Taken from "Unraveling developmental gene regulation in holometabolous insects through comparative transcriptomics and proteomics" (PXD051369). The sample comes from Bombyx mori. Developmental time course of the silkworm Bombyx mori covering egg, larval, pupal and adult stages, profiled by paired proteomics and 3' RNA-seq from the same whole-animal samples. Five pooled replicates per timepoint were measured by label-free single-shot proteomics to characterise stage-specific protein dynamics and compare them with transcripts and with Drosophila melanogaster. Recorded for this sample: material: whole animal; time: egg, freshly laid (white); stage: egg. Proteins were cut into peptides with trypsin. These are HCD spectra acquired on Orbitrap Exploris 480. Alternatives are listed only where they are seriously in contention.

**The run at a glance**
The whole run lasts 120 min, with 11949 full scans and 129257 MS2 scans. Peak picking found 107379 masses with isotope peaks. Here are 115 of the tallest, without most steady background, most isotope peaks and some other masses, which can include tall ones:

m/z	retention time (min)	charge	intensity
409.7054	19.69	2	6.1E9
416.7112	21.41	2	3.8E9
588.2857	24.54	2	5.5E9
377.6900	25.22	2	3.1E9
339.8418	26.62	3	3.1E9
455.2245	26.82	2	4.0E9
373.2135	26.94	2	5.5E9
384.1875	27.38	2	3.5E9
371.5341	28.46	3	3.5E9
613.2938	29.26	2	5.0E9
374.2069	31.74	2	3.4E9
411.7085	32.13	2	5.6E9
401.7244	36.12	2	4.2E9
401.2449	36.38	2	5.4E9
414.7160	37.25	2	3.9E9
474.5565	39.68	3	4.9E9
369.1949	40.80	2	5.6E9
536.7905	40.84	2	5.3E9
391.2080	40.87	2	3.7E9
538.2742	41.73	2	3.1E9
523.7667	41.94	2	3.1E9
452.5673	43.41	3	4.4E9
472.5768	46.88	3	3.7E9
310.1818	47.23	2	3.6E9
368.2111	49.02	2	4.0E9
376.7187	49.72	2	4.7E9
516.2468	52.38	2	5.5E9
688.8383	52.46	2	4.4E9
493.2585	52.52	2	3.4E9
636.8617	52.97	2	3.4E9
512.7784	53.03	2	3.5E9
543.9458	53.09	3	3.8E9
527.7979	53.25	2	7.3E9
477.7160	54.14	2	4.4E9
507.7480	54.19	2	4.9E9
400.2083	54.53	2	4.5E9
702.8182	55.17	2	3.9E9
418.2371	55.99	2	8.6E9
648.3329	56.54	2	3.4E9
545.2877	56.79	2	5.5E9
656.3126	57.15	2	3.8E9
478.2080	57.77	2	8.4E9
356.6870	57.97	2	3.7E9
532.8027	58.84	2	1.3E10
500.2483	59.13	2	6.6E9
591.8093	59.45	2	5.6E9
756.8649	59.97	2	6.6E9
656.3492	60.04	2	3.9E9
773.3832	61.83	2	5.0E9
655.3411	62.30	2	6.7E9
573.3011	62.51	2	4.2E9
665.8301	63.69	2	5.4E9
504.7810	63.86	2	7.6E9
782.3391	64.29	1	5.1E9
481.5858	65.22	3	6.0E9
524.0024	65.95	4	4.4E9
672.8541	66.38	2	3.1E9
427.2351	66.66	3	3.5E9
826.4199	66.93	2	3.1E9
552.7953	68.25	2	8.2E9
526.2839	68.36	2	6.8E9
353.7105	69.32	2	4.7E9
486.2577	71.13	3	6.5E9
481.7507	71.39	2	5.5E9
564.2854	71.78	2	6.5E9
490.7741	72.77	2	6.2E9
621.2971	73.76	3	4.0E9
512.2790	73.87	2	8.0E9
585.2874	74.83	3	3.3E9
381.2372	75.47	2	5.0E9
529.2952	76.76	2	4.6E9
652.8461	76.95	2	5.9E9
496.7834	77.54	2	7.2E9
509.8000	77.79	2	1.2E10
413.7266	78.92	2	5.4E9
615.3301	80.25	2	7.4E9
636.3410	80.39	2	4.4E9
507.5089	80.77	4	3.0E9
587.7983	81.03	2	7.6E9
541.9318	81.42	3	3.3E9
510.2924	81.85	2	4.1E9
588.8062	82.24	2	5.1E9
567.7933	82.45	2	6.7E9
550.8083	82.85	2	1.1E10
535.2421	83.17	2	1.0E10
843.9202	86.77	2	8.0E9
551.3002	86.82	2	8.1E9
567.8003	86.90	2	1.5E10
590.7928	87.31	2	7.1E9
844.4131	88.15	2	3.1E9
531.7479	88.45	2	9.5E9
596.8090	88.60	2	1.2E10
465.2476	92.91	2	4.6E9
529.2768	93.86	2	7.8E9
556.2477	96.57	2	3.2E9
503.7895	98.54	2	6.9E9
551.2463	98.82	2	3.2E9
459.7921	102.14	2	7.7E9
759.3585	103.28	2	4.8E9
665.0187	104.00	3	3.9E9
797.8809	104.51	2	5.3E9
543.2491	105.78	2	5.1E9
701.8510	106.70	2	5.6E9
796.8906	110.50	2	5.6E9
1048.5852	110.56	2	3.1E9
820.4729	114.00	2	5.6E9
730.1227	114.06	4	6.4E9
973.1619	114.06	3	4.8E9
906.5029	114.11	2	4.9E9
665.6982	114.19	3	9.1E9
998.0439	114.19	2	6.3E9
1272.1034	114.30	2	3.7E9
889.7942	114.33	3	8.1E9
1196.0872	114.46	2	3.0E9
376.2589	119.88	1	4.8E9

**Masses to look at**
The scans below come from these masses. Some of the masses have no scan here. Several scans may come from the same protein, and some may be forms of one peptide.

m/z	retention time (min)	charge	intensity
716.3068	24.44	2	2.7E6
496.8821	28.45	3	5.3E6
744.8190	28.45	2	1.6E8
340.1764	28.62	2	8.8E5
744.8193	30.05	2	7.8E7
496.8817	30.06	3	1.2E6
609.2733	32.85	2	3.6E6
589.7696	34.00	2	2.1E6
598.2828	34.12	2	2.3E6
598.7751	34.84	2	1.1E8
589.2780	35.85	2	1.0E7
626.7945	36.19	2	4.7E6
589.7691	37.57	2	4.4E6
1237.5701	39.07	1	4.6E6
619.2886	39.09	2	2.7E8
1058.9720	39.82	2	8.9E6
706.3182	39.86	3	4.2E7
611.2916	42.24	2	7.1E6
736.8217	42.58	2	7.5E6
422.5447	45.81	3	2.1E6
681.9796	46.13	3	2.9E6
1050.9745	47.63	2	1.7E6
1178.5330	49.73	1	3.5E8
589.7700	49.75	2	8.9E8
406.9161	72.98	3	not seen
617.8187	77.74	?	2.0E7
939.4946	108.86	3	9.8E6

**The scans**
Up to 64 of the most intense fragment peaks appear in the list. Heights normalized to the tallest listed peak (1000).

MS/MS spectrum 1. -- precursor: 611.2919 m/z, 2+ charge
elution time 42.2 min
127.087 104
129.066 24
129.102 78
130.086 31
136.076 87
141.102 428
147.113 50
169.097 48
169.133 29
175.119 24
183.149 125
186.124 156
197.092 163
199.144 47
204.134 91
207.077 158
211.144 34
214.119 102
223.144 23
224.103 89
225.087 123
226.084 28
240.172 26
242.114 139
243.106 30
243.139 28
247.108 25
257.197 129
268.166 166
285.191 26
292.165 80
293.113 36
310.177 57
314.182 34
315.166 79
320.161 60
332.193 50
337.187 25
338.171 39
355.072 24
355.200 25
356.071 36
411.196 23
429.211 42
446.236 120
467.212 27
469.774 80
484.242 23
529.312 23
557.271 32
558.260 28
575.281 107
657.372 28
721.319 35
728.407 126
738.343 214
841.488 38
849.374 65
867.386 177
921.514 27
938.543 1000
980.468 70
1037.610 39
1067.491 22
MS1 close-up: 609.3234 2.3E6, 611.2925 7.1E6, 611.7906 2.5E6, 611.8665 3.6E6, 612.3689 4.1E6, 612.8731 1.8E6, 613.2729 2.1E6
Call: [+26.0157]-QSLEYENQGK
Certainty: 85%
Assignments:
mz,ion
127.087,a1
129.102,y1-H2O
130.086,y1-NH3
136.076,imm(Y)
147.113,y1
186.124,y2-H2O
204.134,y2
214.119,a2
224.103,b2-H2O
225.087,b2-NH3
242.114,b2
314.182,y3-H2O
315.166,y3-NH3
332.193,y3
337.187,b3-H2O
338.171,b3-NH3
355.200,b3
429.211,y4-NH3
446.236,y4
467.212,b4-NH3
484.242,b4
557.271,y5-H2O
575.281,y5
721.319,y6-NH3
738.343,y6
849.374,y7-H2O
867.386,y7
980.468,y8

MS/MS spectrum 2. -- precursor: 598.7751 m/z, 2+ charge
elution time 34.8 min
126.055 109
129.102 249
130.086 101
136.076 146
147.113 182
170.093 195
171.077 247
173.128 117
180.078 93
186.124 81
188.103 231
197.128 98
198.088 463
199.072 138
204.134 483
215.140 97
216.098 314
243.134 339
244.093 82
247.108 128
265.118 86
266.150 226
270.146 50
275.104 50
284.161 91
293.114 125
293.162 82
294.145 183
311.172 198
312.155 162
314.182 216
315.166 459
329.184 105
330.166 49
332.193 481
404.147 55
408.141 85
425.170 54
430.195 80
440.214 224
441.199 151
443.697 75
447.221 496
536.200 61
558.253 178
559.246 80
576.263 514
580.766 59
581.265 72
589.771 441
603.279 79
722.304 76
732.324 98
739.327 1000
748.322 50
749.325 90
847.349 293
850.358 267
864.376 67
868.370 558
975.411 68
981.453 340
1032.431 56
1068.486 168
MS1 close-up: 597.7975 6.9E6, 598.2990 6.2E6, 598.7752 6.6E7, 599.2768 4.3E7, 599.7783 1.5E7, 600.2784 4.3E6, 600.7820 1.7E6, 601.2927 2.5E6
Relative to scan 1, this peptide measures about 25.03 Da lighter. Shared peaks include that scan's y1, y2 and y3.
Call: QSLEYEN[+0.9840]QGK
Certainty: 98%
Assignments:
mz,ion
129.102,y1-H2O
130.086,y1-NH3
136.076,imm(Y)
147.113,y1
186.124,y2-H2O
188.103,a2
198.088,b2-H2O
199.072,b2-NH3
204.134,y2
215.140,internal LE-CO
216.098,b2
243.134,internal LE
244.093,internal N[+0.9840]Q
265.118,internal EY-CO
275.104,internal EY-H2O
293.114,internal EY
311.172,b3-H2O
312.155,b3-NH3
314.182,y3-H2O
315.166,y3-NH3
329.184,b3
330.166,internal SLE
332.193,y3
408.141,internal YEN[+0.9840]
430.195,y4-NH3
440.214,b4-H2O
441.199,b4-NH3
447.221,y4
536.200,internal YEN[+0.9840]Q
558.253,y5-H2O
576.263,y5
589.771,precursor-H2O++
603.279,b5-H2O
722.304,y6-NH3
732.324,b6-H2O
739.327,y6
847.349,b7-H2O
850.358,y7-H2O
868.370,y7
975.411,b8-H2O
981.453,y8
1032.431,b9-H2O
1068.486,y9

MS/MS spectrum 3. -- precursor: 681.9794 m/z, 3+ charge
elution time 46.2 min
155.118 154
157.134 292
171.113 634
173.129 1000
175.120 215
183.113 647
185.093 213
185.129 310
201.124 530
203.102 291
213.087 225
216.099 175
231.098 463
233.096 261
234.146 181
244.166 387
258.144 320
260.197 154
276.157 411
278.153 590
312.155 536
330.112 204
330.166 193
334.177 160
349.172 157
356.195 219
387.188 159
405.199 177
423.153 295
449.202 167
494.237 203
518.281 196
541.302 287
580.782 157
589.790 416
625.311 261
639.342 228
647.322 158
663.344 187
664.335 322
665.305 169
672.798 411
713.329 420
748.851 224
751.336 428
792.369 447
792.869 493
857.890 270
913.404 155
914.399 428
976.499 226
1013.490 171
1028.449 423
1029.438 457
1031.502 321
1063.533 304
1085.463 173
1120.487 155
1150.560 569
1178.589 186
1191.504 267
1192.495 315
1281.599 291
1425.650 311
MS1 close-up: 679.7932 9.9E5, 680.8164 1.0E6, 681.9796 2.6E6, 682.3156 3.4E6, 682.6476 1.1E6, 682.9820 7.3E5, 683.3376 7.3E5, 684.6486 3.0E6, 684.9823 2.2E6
Call: VTEMSAGSMSSSNKELEEK
Certainty: 99%
Assignments:
mz,ion
173.129,a2
183.113,b2-H2O
201.124,b2
203.102,y3++
216.099,internal SAG
258.144,y2-H2O
276.157,y2
312.155,b3-H2O
330.166,b3
387.188,y3-H2O
405.199,y3
518.281,y4
647.322,y5
713.329,y13++
748.851,y14++
792.369,y15++
792.869,y15++ 13C
857.890,y16++
913.404,y17-H2O++
976.499,y8
1063.533,y9
1150.560,y10
1281.599,y11
1425.650,y13

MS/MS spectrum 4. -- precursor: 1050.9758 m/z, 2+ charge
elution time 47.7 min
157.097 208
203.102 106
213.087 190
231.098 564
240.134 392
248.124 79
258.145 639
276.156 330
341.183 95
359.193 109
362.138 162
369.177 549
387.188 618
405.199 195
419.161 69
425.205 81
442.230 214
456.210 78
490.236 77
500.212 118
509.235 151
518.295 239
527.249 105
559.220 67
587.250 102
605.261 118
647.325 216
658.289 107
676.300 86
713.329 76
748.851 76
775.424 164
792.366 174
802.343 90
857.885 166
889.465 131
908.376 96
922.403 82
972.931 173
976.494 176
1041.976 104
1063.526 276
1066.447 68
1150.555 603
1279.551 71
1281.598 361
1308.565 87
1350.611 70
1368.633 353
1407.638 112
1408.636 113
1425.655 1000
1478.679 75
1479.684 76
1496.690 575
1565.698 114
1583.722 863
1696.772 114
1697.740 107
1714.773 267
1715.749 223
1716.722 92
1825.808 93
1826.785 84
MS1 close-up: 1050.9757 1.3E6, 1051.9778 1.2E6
Against scan 3, the neutral mass is about 57.02 Da heavier. Recurring here: that scan's y9, y10, y11, y13, y13++, y14++, y15++ and y16++. Moved by the same mass: that scan's b2 to 258.145 (b3 here), b3 to 387.188 (b4 here).
Call: GVTEMSAGSMSSSNKELEEK
Certainty: 99%
Assignments:
mz,ion
157.097,b2
203.102,internal TE-CO
213.087,internal TE-H2O
231.098,internal TE
240.134,b3-H2O
258.145,b3
276.156,y2
359.193,a4
362.138,internal TEM
369.177,b4-H2O
387.188,b4
405.199,y3
419.161,internal EMSA
587.250,b6-H2O
605.261,b6
647.325,y5
658.289,b7-H2O
676.300,b7
713.329,y13++
748.851,y14++
775.424,y6
792.366,y15++
802.343,b9-H2O
857.885,y16++
889.465,y7
922.403,y17++
972.931,y18++
976.494,y8
1041.976,precursor-H2O++
1063.526,y9
1150.555,y10
1281.598,y11
1350.611,y12-H2O
1368.633,y12
1407.638,y13-H2O
1408.636,y13-NH3
1425.655,y13
1478.679,y14-H2O
1479.684,y14-H2O 13C
1496.690,y14
1583.722,y15
1697.740,y16-NH3
1714.773,y16
1825.808,b18
1826.785,y17-NH3

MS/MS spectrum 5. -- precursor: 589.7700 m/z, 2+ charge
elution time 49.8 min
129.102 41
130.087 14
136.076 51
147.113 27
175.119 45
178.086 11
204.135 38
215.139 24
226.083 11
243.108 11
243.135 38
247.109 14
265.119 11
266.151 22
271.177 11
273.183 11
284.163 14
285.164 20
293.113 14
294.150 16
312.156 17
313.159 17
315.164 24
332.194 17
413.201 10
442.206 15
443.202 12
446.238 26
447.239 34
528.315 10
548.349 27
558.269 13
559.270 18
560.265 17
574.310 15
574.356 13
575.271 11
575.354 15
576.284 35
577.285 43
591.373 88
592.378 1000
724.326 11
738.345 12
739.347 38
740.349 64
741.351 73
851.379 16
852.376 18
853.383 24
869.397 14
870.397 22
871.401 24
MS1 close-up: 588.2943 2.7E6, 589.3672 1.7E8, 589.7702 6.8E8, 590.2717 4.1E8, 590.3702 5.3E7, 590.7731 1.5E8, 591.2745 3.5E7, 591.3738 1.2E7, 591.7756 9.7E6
Relative to scan 2, this peptide measures about 18.01 Da lighter. Recurring here: that scan's y1, y2 and y3.
Call: [-17.0265]-QSLEYENQGK
Certainty: 90%
Assignments:
mz,ion
129.102,y1-H2O
130.087,y1-NH3
136.076,imm(Y)
147.113,y1
204.135,y2
284.163,a3
312.156,b3
315.164,y3-NH3
332.194,y3
446.238,y4
738.345,y6

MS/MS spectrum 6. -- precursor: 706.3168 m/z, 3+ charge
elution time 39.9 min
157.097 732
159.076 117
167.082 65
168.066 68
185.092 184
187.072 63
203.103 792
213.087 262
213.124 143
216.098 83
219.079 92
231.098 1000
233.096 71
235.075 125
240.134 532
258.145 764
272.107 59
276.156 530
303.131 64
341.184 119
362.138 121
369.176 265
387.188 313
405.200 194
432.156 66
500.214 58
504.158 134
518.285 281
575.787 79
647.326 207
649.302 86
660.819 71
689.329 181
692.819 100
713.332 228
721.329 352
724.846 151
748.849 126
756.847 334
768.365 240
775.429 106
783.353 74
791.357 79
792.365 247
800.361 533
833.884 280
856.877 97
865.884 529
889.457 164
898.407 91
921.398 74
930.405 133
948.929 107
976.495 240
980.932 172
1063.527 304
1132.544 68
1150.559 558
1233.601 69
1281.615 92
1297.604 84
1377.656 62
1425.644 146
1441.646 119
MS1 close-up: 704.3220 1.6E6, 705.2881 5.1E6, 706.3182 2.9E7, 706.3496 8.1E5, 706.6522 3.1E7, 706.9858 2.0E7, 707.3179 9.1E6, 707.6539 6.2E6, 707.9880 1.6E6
Relative to scan 4, the neutral mass is about 15.99 Da heavier. The peaks in common include that scan's b4, y2, y3, y5, y7, y8, y9 and y10. Moved by the same mass, divided by the ion's charge: that scan's y11 to 1297.604, y13 to 1441.646, y13++ to 721.329, y14++ to 756.847, y15++ to 800.361.
Call: GVTEMSAGSM[+15.9949]SSSNKELEEK
Certainty: 99%
Assignments:
mz,ion
157.097,b2
159.076,internal SA
203.103,y3++
213.087,internal TE-H2O
216.098,internal SAG
219.079,internal MS
231.098,internal TE
235.075,internal SM[+15.9949]
240.134,b3-H2O
258.145,b3
276.156,y2
303.131,internal SAGS
362.138,internal TEM
369.176,b4-H2O
387.188,b4
405.200,y3
500.214,b5-H2O
518.285,y4
575.787,y10++
647.326,y5
649.302,y11++
660.819,y12-CH4SO++
689.329,y13-CH4SO++
692.819,y12++
721.329,y13++
724.846,y14-CH4SO++
756.847,y14++
768.365,y15-CH4SO++
791.357,y15-H2O++
800.361,y15++
833.884,y16-CH4SO++
856.877,b17++
865.884,y16++
889.457,y7
898.407,y17-CH4SO++
921.398,b18++
930.405,y17++
948.929,y18-CH4SO++
976.495,y8
980.932,y18++
1063.527,y9
1132.544,y10-H2O
1150.559,y10
1233.601,y11-CH4SO
1297.604,y11
1377.656,y13-CH4SO
1441.646,y13

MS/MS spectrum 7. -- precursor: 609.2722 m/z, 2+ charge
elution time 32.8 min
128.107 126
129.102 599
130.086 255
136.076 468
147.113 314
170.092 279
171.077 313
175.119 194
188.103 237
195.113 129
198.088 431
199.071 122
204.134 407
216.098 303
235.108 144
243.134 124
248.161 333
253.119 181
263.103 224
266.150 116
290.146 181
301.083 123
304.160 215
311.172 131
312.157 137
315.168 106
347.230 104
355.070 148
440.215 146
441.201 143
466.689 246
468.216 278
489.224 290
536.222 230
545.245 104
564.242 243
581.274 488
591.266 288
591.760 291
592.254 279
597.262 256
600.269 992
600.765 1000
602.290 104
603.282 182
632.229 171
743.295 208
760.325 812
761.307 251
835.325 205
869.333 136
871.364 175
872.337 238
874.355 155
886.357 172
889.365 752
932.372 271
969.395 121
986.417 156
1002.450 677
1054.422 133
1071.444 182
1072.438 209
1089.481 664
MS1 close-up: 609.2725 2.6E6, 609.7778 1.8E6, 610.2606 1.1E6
Relative to scan 2, this peptide measures about 20.99 Da heavier. Recurring here: that scan's b2, y1 and y2. Moved by the same mass: that scan's y5 to 597.262, y6 to 760.325, y7 to 889.365, y8 to 1002.450, y9 to 1089.481.
Call: QSLEYENQGK + a sodium ion in place of a proton (+21.982 Da) (site open)
Certainty: 90%
Assignments:
mz,ion
129.102,y1-H2O
130.086,y1-NH3
136.076,imm(Y)
147.113,y1
188.103,a2
198.088,b2-H2O
199.071,b2-NH3
204.134,y2
216.098,b2
243.134,internal LE
311.172,b3-H2O
312.157,b3-NH3
315.168,y3-NH3
440.215,b4-H2O
441.201,b4-NH3
545.245,y9++
597.262,y5
600.269,precursor-H2O++
600.765,precursor-NH3++
603.282,b5-H2O
743.295,y6-NH3
760.325,y6
869.333,b7-NH3
871.364,y7-H2O
872.337,y7-NH3
886.357,b7
889.365,y7
1002.450,y8
1071.444,b9
1072.438,b9 13C
1089.481,y9

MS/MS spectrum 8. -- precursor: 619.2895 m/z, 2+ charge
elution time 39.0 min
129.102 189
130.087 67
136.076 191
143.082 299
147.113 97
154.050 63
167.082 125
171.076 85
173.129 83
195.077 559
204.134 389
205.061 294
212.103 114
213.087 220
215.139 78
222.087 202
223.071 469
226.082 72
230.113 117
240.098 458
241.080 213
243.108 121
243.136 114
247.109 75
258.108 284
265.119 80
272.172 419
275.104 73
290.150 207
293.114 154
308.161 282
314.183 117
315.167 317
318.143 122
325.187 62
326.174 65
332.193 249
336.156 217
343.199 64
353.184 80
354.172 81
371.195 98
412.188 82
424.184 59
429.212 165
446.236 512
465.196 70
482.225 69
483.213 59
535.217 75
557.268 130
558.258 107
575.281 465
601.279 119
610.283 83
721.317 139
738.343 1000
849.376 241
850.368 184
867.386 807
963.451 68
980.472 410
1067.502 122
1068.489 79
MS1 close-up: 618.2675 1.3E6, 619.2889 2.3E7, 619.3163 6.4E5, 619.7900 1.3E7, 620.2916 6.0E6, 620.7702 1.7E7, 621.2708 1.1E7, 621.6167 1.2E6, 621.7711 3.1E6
Relative to scan 1, the neutral mass is about 16.00 Da heavier. Shared peaks include that scan's y1, y2, y3, y4, y5, y6, y7 and y8. Shifted by that mass: that scan's b2 to 258.108, b3 to 371.195.
Call: [+42.0106]-QSLEYENQGK
Certainty: 85%
Assignments:
mz,ion
129.102,y1-H2O
130.087,y1-NH3
136.076,imm(Y)
143.082,a1
147.113,y1
171.076,b1
204.134,y2
215.139,internal LE-CO
230.113,a2
240.098,b2-H2O
241.080,b2-NH3
243.108,internal NQ
243.136,internal LE
258.108,b2
265.119,internal EY-CO
275.104,internal EY-H2O
293.114,internal EY
314.183,y3-H2O
315.167,y3-NH3
332.193,y3
343.199,a3
353.184,b3-H2O
371.195,b3
429.212,y4-NH3
446.236,y4
482.225,b4-H2O
483.213,b4-NH3
535.217,internal YENQ
557.268,y5-H2O
558.258,y5-NH3
575.281,y5
610.283,precursor-H2O++
721.317,y6-NH3
738.343,y6
849.376,y7-H2O
867.386,y7
963.451,y8-NH3
980.472,y8
1067.502,y9

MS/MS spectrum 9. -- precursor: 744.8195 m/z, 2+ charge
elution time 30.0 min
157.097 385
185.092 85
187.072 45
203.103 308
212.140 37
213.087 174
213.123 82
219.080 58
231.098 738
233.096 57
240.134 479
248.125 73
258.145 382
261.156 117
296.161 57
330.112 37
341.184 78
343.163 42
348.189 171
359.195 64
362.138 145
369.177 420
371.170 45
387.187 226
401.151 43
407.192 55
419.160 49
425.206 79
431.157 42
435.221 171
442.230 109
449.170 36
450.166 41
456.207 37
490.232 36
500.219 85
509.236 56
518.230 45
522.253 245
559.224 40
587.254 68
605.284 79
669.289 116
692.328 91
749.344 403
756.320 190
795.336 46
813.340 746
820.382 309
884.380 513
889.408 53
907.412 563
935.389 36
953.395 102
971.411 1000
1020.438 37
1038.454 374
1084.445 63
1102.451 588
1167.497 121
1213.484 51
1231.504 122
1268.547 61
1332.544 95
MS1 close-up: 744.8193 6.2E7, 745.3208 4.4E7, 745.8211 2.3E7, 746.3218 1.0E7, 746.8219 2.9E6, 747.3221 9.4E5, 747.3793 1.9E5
Relative to scan 6, this peptide measures about 628.30 Da lighter. Recurring here: scan 6's b2, b3 and b4. Moved by the same mass: scan 6's y7 to 261.156 (y2 here), y8 to 348.189 (y3 here), y9 to 435.221 (y4 here), y10 to 522.253 (y5 here), y11 to 669.289 (y6 here).
Call: GVTEMSAGSM[+15.9949]SSSNK
Certainty: 99%
Assignments:
mz,ion
157.097,b2
203.103,internal TE-CO
213.087,internal TE-H2O
219.080,internal MS
231.098,internal TE
240.134,b3-H2O
258.145,b3
261.156,y2
348.189,y3
359.195,a4
362.138,internal TEM
369.177,b4-H2O
387.187,b4
419.160,internal EMSA
435.221,y4
449.170,internal TEMS
490.232,a5
500.219,b5-H2O
518.230,b5
522.253,y5
587.254,b6-H2O
669.289,y6
749.344,y8-CH4SO
756.320,y7
795.336,y8-H2O
813.340,y8
820.382,y9-CH4SO
884.380,y9
907.412,y10-CH4SO
953.395,y10-H2O
971.411,y10
1038.454,y11-CH4SO
1084.445,y11-H2O
1102.451,y11
1167.497,y12-CH4SO
1213.484,y12-H2O
1231.504,y12
1268.547,y13-CH4SO
1332.544,y13

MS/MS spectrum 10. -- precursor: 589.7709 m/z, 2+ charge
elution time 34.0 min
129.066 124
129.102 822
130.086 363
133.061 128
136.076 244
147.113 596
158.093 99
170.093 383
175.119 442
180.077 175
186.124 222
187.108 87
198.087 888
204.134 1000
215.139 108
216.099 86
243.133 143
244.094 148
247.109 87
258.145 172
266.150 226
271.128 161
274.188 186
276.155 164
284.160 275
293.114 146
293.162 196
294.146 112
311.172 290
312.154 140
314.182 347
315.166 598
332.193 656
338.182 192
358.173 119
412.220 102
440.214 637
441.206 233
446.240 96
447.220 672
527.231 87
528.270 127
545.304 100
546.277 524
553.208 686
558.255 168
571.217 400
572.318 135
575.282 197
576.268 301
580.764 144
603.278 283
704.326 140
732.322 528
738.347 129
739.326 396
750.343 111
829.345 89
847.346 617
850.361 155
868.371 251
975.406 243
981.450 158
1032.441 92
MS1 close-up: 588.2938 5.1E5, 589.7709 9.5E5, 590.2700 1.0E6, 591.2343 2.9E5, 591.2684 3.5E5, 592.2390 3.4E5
The same precursor as scan 5, but 16 min earlier. Shared peaks include that scan's b3, y1, y2, y3, y4 and y6.
Call: [-17.0265]-QSLEYENQGK
Certainty: 99%
Assignments:
mz,ion
129.102,y1-H2O
130.086,y1-NH3
136.076,imm(Y)
147.113,y1
186.124,y2-H2O
187.108,y2-NH3
204.134,y2
284.160,a3
294.146,b3-H2O
312.154,b3
314.182,y3-H2O
315.166,y3-NH3
332.193,y3
441.206,b4
446.240,y4
558.255,y5-NH3
575.282,y5
580.764,precursor-H2O++
738.347,y6
829.345,b7-H2O
847.346,b7
850.361,y7-NH3
975.406,b8
1032.441,b9

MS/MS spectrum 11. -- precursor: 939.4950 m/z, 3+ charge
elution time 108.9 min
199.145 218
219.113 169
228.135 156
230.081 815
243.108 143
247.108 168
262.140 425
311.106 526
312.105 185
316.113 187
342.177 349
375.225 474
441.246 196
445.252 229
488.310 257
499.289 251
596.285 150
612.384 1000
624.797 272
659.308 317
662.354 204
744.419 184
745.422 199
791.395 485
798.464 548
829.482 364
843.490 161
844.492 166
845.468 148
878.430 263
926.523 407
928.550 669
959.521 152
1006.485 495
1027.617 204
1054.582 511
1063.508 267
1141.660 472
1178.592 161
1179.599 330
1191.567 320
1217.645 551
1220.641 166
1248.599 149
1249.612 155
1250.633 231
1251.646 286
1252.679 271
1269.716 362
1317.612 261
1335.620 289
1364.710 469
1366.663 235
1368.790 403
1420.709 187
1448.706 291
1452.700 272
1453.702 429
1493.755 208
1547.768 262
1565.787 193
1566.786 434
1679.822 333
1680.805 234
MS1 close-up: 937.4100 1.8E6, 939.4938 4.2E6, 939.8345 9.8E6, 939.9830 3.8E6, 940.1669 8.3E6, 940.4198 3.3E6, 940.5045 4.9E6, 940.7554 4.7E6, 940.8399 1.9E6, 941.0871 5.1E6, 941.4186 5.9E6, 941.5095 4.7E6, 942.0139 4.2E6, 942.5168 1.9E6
Call: QSLEYENQGKGSIIQNVVNNLIIDK
Certainty: 90%
Assignments:
mz,ion
262.140,y2
375.225,y3
488.310,y4
829.482,y7
928.550,y8
1027.617,y9
1141.660,y10
1252.679,y11-NH3
1269.716,y11
1547.768,b14

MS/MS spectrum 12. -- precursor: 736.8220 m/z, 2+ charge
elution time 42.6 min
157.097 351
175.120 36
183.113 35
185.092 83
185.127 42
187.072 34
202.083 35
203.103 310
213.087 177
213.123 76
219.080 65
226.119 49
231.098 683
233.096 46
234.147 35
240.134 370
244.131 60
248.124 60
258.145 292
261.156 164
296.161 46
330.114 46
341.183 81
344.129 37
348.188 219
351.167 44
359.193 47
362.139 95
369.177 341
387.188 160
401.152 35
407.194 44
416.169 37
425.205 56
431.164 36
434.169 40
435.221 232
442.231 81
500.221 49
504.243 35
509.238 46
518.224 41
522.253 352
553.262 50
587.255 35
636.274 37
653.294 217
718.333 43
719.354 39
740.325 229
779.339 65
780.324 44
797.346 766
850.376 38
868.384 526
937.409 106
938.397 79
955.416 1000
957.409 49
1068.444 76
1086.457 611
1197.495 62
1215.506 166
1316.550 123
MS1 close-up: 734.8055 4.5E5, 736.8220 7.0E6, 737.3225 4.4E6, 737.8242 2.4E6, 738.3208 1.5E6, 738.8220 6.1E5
Against scan 9, this peptide measures about 15.99 Da lighter. Shared peaks include scan 9's b2, b3, b4, b5, y2, y3, y4 and y5. Shifted by that mass: scan 9's y6 to 653.294, y7 to 740.325, y8 to 797.346, y9 to 868.384, y10 to 955.416.
Call: GVTEMSAGSMSSSNK
Certainty: 99%
Assignments:
mz,ion
157.097,b2
202.083,internal SN
203.103,internal TE-CO
213.087,internal TE-H2O
219.080,internal MS
231.098,internal TE
240.134,b3-H2O
244.131,y2-NH3
258.145,b3
261.156,y2
344.129,internal TEM-H2O
348.188,y3
359.193,a4
362.139,internal TEM
369.177,b4-H2O
387.188,b4
435.221,y4
500.221,b5-H2O
504.243,y5-H2O
518.224,b5
522.253,y5
587.255,b6-H2O
653.294,y6
740.325,y7
779.339,y8-H2O
780.324,y8-NH3
797.346,y8
850.376,y9-H2O
868.384,y9
937.409,y10-H2O
938.397,y10-NH3
955.416,y10
1068.444,y11-H2O
1086.457,y11
1197.495,y12-H2O
1215.506,y12
1316.550,y13

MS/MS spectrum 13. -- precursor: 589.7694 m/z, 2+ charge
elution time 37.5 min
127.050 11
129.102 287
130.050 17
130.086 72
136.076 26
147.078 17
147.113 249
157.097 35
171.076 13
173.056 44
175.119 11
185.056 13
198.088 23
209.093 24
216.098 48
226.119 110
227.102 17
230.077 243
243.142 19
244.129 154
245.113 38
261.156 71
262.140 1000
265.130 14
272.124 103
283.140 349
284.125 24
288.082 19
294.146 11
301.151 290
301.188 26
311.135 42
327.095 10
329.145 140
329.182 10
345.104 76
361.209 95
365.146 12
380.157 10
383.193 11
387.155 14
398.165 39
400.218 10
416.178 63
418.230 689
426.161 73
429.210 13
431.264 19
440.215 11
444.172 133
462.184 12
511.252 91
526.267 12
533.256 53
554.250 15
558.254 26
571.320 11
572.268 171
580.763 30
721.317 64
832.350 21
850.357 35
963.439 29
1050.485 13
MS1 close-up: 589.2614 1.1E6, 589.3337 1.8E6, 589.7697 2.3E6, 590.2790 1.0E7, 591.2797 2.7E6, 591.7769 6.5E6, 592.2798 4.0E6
Call: QSLEYEN[-17.0265]QGK
Certainty: 25%
Close rivals: QSLEYENQ[-17.0265]GK [10%]
Assignments for the leading candidate:
mz,ion
129.102,y1-H2O
130.086,y1-NH3
136.076,imm(Y)
147.113,y1
198.088,b2-H2O
216.098,b2
301.188,a3
329.182,b3
429.210,y4
440.215,b4-H2O
558.254,y5
580.763,precursor-H2O++
721.317,y6
832.350,y7-H2O
850.357,y7
963.439,y8

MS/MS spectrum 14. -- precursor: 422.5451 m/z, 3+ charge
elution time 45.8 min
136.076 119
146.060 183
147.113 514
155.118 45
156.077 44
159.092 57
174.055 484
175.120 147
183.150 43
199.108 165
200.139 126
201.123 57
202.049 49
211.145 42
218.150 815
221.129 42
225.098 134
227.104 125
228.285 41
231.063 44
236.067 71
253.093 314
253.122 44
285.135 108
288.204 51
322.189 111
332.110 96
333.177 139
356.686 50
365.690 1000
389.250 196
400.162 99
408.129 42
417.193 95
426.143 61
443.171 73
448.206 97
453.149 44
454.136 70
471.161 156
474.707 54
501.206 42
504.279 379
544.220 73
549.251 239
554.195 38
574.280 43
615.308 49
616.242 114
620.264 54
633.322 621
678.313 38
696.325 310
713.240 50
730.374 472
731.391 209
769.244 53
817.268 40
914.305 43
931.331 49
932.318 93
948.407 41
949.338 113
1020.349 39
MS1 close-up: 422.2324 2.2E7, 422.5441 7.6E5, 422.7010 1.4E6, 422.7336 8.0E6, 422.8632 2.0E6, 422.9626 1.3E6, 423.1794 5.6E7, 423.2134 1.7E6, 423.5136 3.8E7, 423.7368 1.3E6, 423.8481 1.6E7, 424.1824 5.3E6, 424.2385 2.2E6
Call: unidentified

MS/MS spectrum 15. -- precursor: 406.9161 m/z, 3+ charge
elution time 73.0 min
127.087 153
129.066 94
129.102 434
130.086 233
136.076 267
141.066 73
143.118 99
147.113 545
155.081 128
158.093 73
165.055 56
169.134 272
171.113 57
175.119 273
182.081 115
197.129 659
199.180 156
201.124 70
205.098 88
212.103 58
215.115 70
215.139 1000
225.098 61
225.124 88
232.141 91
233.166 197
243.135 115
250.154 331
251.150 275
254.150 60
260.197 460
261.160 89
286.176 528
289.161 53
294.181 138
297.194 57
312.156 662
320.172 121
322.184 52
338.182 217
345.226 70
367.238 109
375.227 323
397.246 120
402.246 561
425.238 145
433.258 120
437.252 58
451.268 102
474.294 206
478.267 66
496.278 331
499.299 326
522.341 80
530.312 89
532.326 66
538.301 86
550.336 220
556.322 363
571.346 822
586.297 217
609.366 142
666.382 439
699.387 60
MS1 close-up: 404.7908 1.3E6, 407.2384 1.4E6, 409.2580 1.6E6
Call: LHSIVIGPGLGR
Certainty: 99%
Assignments:
mz,ion
158.093,y1-NH3
175.119,y1
212.103,internal GPG
215.115,y2-NH3
232.141,y2
250.154,y5++
251.150,b2
320.172,b3-H2O
338.182,b3
345.226,y3
402.246,y4
433.258,b4-H2O
437.252,internal HSIV
451.268,b4
499.299,y5
522.341,a5
532.326,b5-H2O
550.336,b5
556.322,y6

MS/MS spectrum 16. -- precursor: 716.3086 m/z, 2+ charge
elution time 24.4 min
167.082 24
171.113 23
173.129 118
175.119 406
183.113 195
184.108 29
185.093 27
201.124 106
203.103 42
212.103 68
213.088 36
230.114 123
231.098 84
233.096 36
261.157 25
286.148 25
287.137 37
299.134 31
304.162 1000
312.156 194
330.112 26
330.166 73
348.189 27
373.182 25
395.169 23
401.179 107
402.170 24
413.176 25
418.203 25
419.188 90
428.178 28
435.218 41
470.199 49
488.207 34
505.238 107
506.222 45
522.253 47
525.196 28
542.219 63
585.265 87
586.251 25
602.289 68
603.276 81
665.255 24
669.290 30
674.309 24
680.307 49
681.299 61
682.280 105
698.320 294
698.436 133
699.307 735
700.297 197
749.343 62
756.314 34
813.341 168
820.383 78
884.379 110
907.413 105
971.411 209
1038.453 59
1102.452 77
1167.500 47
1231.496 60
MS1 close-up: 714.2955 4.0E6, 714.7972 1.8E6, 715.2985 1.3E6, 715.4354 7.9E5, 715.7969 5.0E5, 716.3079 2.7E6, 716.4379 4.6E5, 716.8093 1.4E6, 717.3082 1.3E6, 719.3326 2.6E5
Relative to scan 9, the neutral mass is about 57.02 Da lighter. The peaks in common include scan 9's y5, y6, y7, y8, y9, y10, y11 and y12. Shifted by that mass: that scan's b3 to 201.124 (b2 here), b4 to 330.166 (b3 here).
Call: VTEMSAGSM[+15.9949]SSSNK
Certainty: 99%
Assignments:
mz,ion
173.129,a2
183.113,b2-H2O
201.124,b2
261.157,y2
312.156,b3-H2O
330.166,b3
348.189,y3
435.218,y4
522.253,y5
669.290,y6
749.343,y8-CH4SO
756.314,y7
813.341,y8
820.383,y9-CH4SO
884.379,y9
907.413,y10-CH4SO
971.411,y10
1038.453,y11-CH4SO
1102.452,y11
1167.500,y12-CH4SO
1231.496,y12

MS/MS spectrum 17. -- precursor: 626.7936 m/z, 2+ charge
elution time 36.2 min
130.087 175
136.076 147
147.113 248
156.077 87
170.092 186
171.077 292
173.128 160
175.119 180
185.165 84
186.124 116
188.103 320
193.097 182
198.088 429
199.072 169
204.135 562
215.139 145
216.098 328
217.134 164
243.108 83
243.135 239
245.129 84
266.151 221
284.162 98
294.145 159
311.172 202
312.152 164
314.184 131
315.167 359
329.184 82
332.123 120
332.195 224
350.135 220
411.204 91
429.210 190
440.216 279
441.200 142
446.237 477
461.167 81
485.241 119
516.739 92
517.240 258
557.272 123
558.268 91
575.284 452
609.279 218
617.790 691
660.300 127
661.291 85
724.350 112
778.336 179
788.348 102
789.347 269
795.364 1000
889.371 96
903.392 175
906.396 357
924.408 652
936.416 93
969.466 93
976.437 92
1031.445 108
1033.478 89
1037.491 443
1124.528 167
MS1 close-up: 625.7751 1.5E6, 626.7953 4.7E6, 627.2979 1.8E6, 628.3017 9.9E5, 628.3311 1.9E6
Call: none found

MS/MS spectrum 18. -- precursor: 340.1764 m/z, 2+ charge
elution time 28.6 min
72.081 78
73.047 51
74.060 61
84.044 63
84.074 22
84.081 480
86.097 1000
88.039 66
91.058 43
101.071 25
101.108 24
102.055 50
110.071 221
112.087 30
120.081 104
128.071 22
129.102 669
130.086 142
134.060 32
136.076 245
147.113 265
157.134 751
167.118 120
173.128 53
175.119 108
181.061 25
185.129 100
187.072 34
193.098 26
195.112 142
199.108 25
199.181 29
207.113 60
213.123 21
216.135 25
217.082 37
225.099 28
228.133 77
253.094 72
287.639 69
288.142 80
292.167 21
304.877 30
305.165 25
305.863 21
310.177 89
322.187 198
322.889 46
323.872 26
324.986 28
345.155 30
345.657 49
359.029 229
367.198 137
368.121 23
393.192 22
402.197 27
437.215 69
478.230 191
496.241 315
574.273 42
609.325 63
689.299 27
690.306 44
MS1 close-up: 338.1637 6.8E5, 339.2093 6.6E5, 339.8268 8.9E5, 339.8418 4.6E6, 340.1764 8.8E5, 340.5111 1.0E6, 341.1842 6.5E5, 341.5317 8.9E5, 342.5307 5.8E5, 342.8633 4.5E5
Call: not identified

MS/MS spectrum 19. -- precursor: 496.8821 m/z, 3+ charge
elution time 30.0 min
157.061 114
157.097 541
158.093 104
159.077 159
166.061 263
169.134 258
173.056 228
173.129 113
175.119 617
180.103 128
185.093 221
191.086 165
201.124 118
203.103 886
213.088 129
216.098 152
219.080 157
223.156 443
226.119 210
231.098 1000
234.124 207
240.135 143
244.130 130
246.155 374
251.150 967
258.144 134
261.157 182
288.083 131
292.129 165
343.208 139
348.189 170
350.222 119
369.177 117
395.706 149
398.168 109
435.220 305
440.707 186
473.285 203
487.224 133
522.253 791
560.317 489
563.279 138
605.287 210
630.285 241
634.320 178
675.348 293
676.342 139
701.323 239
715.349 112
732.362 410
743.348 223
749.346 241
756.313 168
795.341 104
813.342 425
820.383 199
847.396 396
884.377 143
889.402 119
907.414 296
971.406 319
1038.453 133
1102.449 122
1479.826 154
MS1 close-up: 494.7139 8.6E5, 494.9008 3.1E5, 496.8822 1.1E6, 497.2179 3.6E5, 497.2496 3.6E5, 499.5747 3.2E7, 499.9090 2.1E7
Same neutral mass as scan 9, in a different charge state and at about the same time. The peaks in common include scan 9's y3, y4, y5, y7, y8, y9, y10 and y11.
Call: GVTEMSAGSM[+15.9949]SSSNK
Certainty: 99%
Assignments:
mz,ion
157.097,b2
216.098,internal SAG
240.135,b3-H2O
244.130,y2-NH3
258.144,b3
261.157,y2
348.189,y3
369.177,b4-H2O
398.168,y8-H2O++
435.220,y4
522.253,y5
605.287,y6-CH4SO
749.346,y8-CH4SO
756.313,y7
813.342,y8
820.383,y9-CH4SO
884.377,y9
907.414,y10-CH4SO
971.406,y10
1038.453,y11-CH4SO
1102.449,y11

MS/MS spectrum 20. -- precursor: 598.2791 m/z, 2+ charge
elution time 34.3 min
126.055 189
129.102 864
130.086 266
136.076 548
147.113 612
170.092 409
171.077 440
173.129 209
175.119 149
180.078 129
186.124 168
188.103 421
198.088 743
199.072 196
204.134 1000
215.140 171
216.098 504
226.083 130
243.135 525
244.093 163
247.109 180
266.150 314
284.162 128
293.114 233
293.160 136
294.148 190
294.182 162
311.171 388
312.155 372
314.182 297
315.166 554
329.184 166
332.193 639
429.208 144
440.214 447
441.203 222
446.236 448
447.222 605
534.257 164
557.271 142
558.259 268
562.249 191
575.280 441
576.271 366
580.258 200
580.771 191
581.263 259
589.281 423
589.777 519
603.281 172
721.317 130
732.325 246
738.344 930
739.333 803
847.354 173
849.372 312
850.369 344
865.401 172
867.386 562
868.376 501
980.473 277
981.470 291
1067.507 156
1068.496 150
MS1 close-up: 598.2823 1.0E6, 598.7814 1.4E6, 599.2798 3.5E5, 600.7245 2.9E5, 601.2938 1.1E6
Relative to scan 2, this peptide measures about 0.99 Da lighter. Shared peaks include scan 2's b2, b3, y1, y2 and y3. Shifted by that mass: that scan's y4 to 446.236, y5 to 575.280, y6 to 738.344, y7 to 867.386, y8 to 980.473.
Call: QSLEYENQGK
Certainty: 90%
Assignments:
mz,ion
129.102,y1-H2O
130.086,y1-NH3
136.076,imm(Y)
147.113,y1
186.124,y2-H2O
188.103,a2
198.088,b2-H2O
199.072,b2-NH3
204.134,y2
215.140,internal LE-CO
216.098,b2
226.083,internal EN-H2O
243.135,internal LE
244.093,internal EN
293.114,internal EY
311.171,b3-H2O
312.155,b3-NH3
314.182,y3-H2O
315.166,y3-NH3
329.184,b3
332.193,y3
429.208,y4-NH3
440.214,b4-H2O
441.203,b4-NH3
446.236,y4
534.257,y9++
557.271,y5-H2O
575.280,y5
589.281,precursor-H2O++
589.777,precursor-NH3++
603.281,b5-H2O
721.317,y6-NH3
732.325,b6-H2O
738.344,y6
847.354,b7-NH3
849.372,y7-H2O
867.386,y7
980.473,y8
981.470,y8 13C
1067.507,y9

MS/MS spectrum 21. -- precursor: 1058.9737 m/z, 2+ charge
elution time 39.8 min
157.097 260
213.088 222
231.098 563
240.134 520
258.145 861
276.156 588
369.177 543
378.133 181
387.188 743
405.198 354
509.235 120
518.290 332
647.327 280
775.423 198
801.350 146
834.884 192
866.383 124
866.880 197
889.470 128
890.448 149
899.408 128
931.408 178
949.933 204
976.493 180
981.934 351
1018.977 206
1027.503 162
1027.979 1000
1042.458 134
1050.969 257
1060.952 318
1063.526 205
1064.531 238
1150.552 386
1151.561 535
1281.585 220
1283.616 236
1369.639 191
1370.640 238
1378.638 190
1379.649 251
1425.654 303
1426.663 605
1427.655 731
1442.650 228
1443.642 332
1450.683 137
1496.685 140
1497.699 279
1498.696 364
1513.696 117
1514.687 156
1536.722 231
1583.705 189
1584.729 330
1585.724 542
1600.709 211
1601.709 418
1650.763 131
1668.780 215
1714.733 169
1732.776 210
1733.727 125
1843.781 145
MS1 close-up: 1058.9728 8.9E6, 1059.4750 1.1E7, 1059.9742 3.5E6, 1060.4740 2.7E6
The same neutral mass as scan 6, at another charge and at about the same time. A modification may sit on another residue here, which would move the fragments between the two sites. The peaks in common include that scan's y2, y3, y4, y5, y7, y8, y9 and y10.
Call: GVTEM[+15.9949]SAGSMSSSNKELEEK
Certainty: 99%
Assignments:
mz,ion
157.097,b2
240.134,b3-H2O
258.145,b3
276.156,y2
369.177,b4-H2O
378.133,internal TEM[+15.9949]
387.188,b4
405.198,y3
518.290,y4
647.327,y5
775.423,y6
889.470,y7
976.493,y8
1063.526,y9
1064.531,y9 13C
1150.552,y10
1151.561,y10 13C
1281.585,y11
1425.654,y13
1496.685,y14
1583.705,y15

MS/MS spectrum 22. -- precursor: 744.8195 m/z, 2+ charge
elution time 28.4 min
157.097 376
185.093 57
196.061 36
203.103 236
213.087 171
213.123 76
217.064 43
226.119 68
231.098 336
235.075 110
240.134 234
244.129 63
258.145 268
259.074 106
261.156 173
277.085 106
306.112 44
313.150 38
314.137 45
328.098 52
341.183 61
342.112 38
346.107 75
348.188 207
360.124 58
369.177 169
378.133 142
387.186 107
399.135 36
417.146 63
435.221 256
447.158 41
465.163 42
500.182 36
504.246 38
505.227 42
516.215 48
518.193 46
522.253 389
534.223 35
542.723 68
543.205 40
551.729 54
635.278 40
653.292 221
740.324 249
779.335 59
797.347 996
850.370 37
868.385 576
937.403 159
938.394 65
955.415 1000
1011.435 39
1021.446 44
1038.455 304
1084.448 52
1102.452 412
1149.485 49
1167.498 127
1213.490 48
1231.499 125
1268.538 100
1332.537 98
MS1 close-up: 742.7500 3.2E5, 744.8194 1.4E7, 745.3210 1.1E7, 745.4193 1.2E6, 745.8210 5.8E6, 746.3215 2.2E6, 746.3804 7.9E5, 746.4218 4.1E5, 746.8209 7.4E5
Same precursor as scan 9, but 2 min earlier. A modification may sit on another residue here, which would move the fragments between the two sites. Recurring here: that scan's b4, y2, y3, y4, y5, y11, y12 and y13.
Call: GVTEM[+15.9949]SAGSMSSSNK
Certainty: 99%
Assignments:
mz,ion
157.097,b2
203.103,internal TE-CO
213.087,internal TE-H2O
217.064,internal M[+15.9949]S-H2O
231.098,internal TE
235.075,internal M[+15.9949]S
240.134,b3-H2O
244.129,y2-NH3
258.145,b3
259.074,internal EM[+15.9949]-H2O
261.156,y2
277.085,internal EM[+15.9949]
306.112,internal M[+15.9949]SA
348.188,y3
360.124,internal TEM[+15.9949]-H2O
369.177,b4-H2O
378.133,internal TEM[+15.9949]
387.186,b4
435.221,y4
465.163,internal TEM[+15.9949]S
504.246,y5-H2O
505.227,y5-NH3
516.215,b5-H2O
522.253,y5
534.223,b5
542.723,y11-H2O++
551.729,y11++
635.278,y6-H2O
653.292,y6
740.324,y7
779.335,y8-H2O
797.347,y8
850.370,y9-H2O
868.385,y9
937.403,y10-H2O
938.394,y10-NH3
955.415,y10
1038.455,y11-CH4SO
1084.448,y11-H2O
1102.452,y11
1167.498,y12-CH4SO
1213.490,y12-H2O
1231.499,y12
1268.538,y13-CH4SO
1332.537,y13

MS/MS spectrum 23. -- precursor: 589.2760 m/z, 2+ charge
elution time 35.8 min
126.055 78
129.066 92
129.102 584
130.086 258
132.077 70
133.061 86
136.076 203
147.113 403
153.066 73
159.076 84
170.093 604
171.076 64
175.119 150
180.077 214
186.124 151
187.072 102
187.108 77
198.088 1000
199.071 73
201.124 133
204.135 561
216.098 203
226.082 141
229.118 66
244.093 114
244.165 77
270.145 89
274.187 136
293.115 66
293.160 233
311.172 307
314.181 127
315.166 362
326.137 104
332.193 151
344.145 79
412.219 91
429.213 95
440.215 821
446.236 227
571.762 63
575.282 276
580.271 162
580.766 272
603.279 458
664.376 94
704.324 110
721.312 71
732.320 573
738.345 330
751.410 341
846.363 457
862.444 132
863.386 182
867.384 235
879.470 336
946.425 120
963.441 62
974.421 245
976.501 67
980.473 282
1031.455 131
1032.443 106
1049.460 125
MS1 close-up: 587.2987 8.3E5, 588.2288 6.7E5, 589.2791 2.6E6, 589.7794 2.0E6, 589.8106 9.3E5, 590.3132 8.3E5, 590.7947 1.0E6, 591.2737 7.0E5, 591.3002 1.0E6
Against scan 20, the neutral mass is about 18.01 Da lighter. Recurring here: that scan's y1, y2, y3, y4, y5, y6, y7 and y8. Moved by the same mass: scan 20's b2 to 198.088, b3 to 311.172.
Call: QS[-18.0106]LEYENQGK
Certainty: 90%
Assignments:
mz,ion
129.102,y1-H2O
130.086,y1-NH3
136.076,imm(Y)
147.113,y1
170.093,a2
180.077,b2-H2O
186.124,y2-H2O
187.108,y2-NH3
198.088,b2
204.135,y2
216.098,internal EN-CO
226.082,internal EN-H2O
244.093,internal EN
293.115,internal EY
293.160,b3-H2O
311.172,b3
314.181,y3-H2O
315.166,y3-NH3
332.193,y3
412.219,a4
429.213,y4-NH3
440.215,b4
446.236,y4
575.282,y5
580.271,precursor-H2O++
580.766,precursor-NH3++
603.279,b5
704.324,a6
721.312,y6-NH3
732.320,b6
738.345,y6
846.363,b7
867.384,y7
946.425,a8
963.441,y8-NH3
974.421,b8
980.473,y8

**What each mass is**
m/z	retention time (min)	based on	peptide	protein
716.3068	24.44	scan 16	VTEMSAGSM[+15.9949]SSSNK	LP4
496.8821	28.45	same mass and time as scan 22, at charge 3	GVTEM[+15.9949]SAGSMSSSNK	LP4
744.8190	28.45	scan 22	GVTEM[+15.9949]SAGSMSSSNK	LP4
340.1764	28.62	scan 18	no label	-
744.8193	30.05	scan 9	GVTEMSAGSM[+15.9949]SSSNK	LP4
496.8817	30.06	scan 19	GVTEMSAGSM[+15.9949]SSSNK	LP4
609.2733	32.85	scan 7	QSLEYENQGK with a sodium ion in place of a proton (+21.982 Da); the site is not settled	LP4 (or a close relative)
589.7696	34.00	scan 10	[-17.0265]-QSLEYENQGK	LP4 (or a close relative)
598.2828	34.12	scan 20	QSLEYENQGK	LP4 (or a close relative)
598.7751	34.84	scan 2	QSLEYEN[+0.9840]QGK	LP4 (or a close relative)
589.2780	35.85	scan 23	QS[-18.0106]LEYENQGK	LP4 (or a close relative)
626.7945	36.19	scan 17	no label	-
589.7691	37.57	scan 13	QSLEYEN[-17.0265]QGK (only a guess)	LP4 (or a close relative), if the peptide is right
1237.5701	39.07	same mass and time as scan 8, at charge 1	[+42.0106]-QSLEYENQGK	LP4 (or a close relative)
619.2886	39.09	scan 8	[+42.0106]-QSLEYENQGK	LP4 (or a close relative)
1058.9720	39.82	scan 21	GVTEM[+15.9949]SAGSMSSSNKELEEK	LP4
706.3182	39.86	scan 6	GVTEMSAGSM[+15.9949]SSSNKELEEK	LP4
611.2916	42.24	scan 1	[+26.0157]-QSLEYENQGK	LP4 (or a close relative)
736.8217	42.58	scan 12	GVTEMSAGSMSSSNK	LP4
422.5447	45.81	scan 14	no label	-
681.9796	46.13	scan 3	VTEMSAGSMSSSNKELEEK	LP4
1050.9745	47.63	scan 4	GVTEMSAGSMSSSNKELEEK	LP4
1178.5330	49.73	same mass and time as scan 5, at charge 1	[-17.0265]-QSLEYENQGK	LP4 (or a close relative)
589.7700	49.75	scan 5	[-17.0265]-QSLEYENQGK	LP4 (or a close relative)
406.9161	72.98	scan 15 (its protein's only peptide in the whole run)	LHSIVIGPGLGR	ATP-dependent (S)-NAD(P)H-hydrate dehydratase (A0A8R2AJY7) (rests on one peptide)
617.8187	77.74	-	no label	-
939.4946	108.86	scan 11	QSLEYENQGKGSIIQNVVNNLIIDK	LP4

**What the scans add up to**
- Scans 1, 2, 3, 4, 5, 6, 7, 8, 9, 10, 11, 12, 16, 19, 20, 21, 22 and 23: 6 peptides of Low molecular mass lipoprotein 4 (LP4, Q00801). These scans cover residues 17-36 and 52-76 of its 263 residues. 1 of the peptides could also come from a close relative. Scan 13 may belong here too.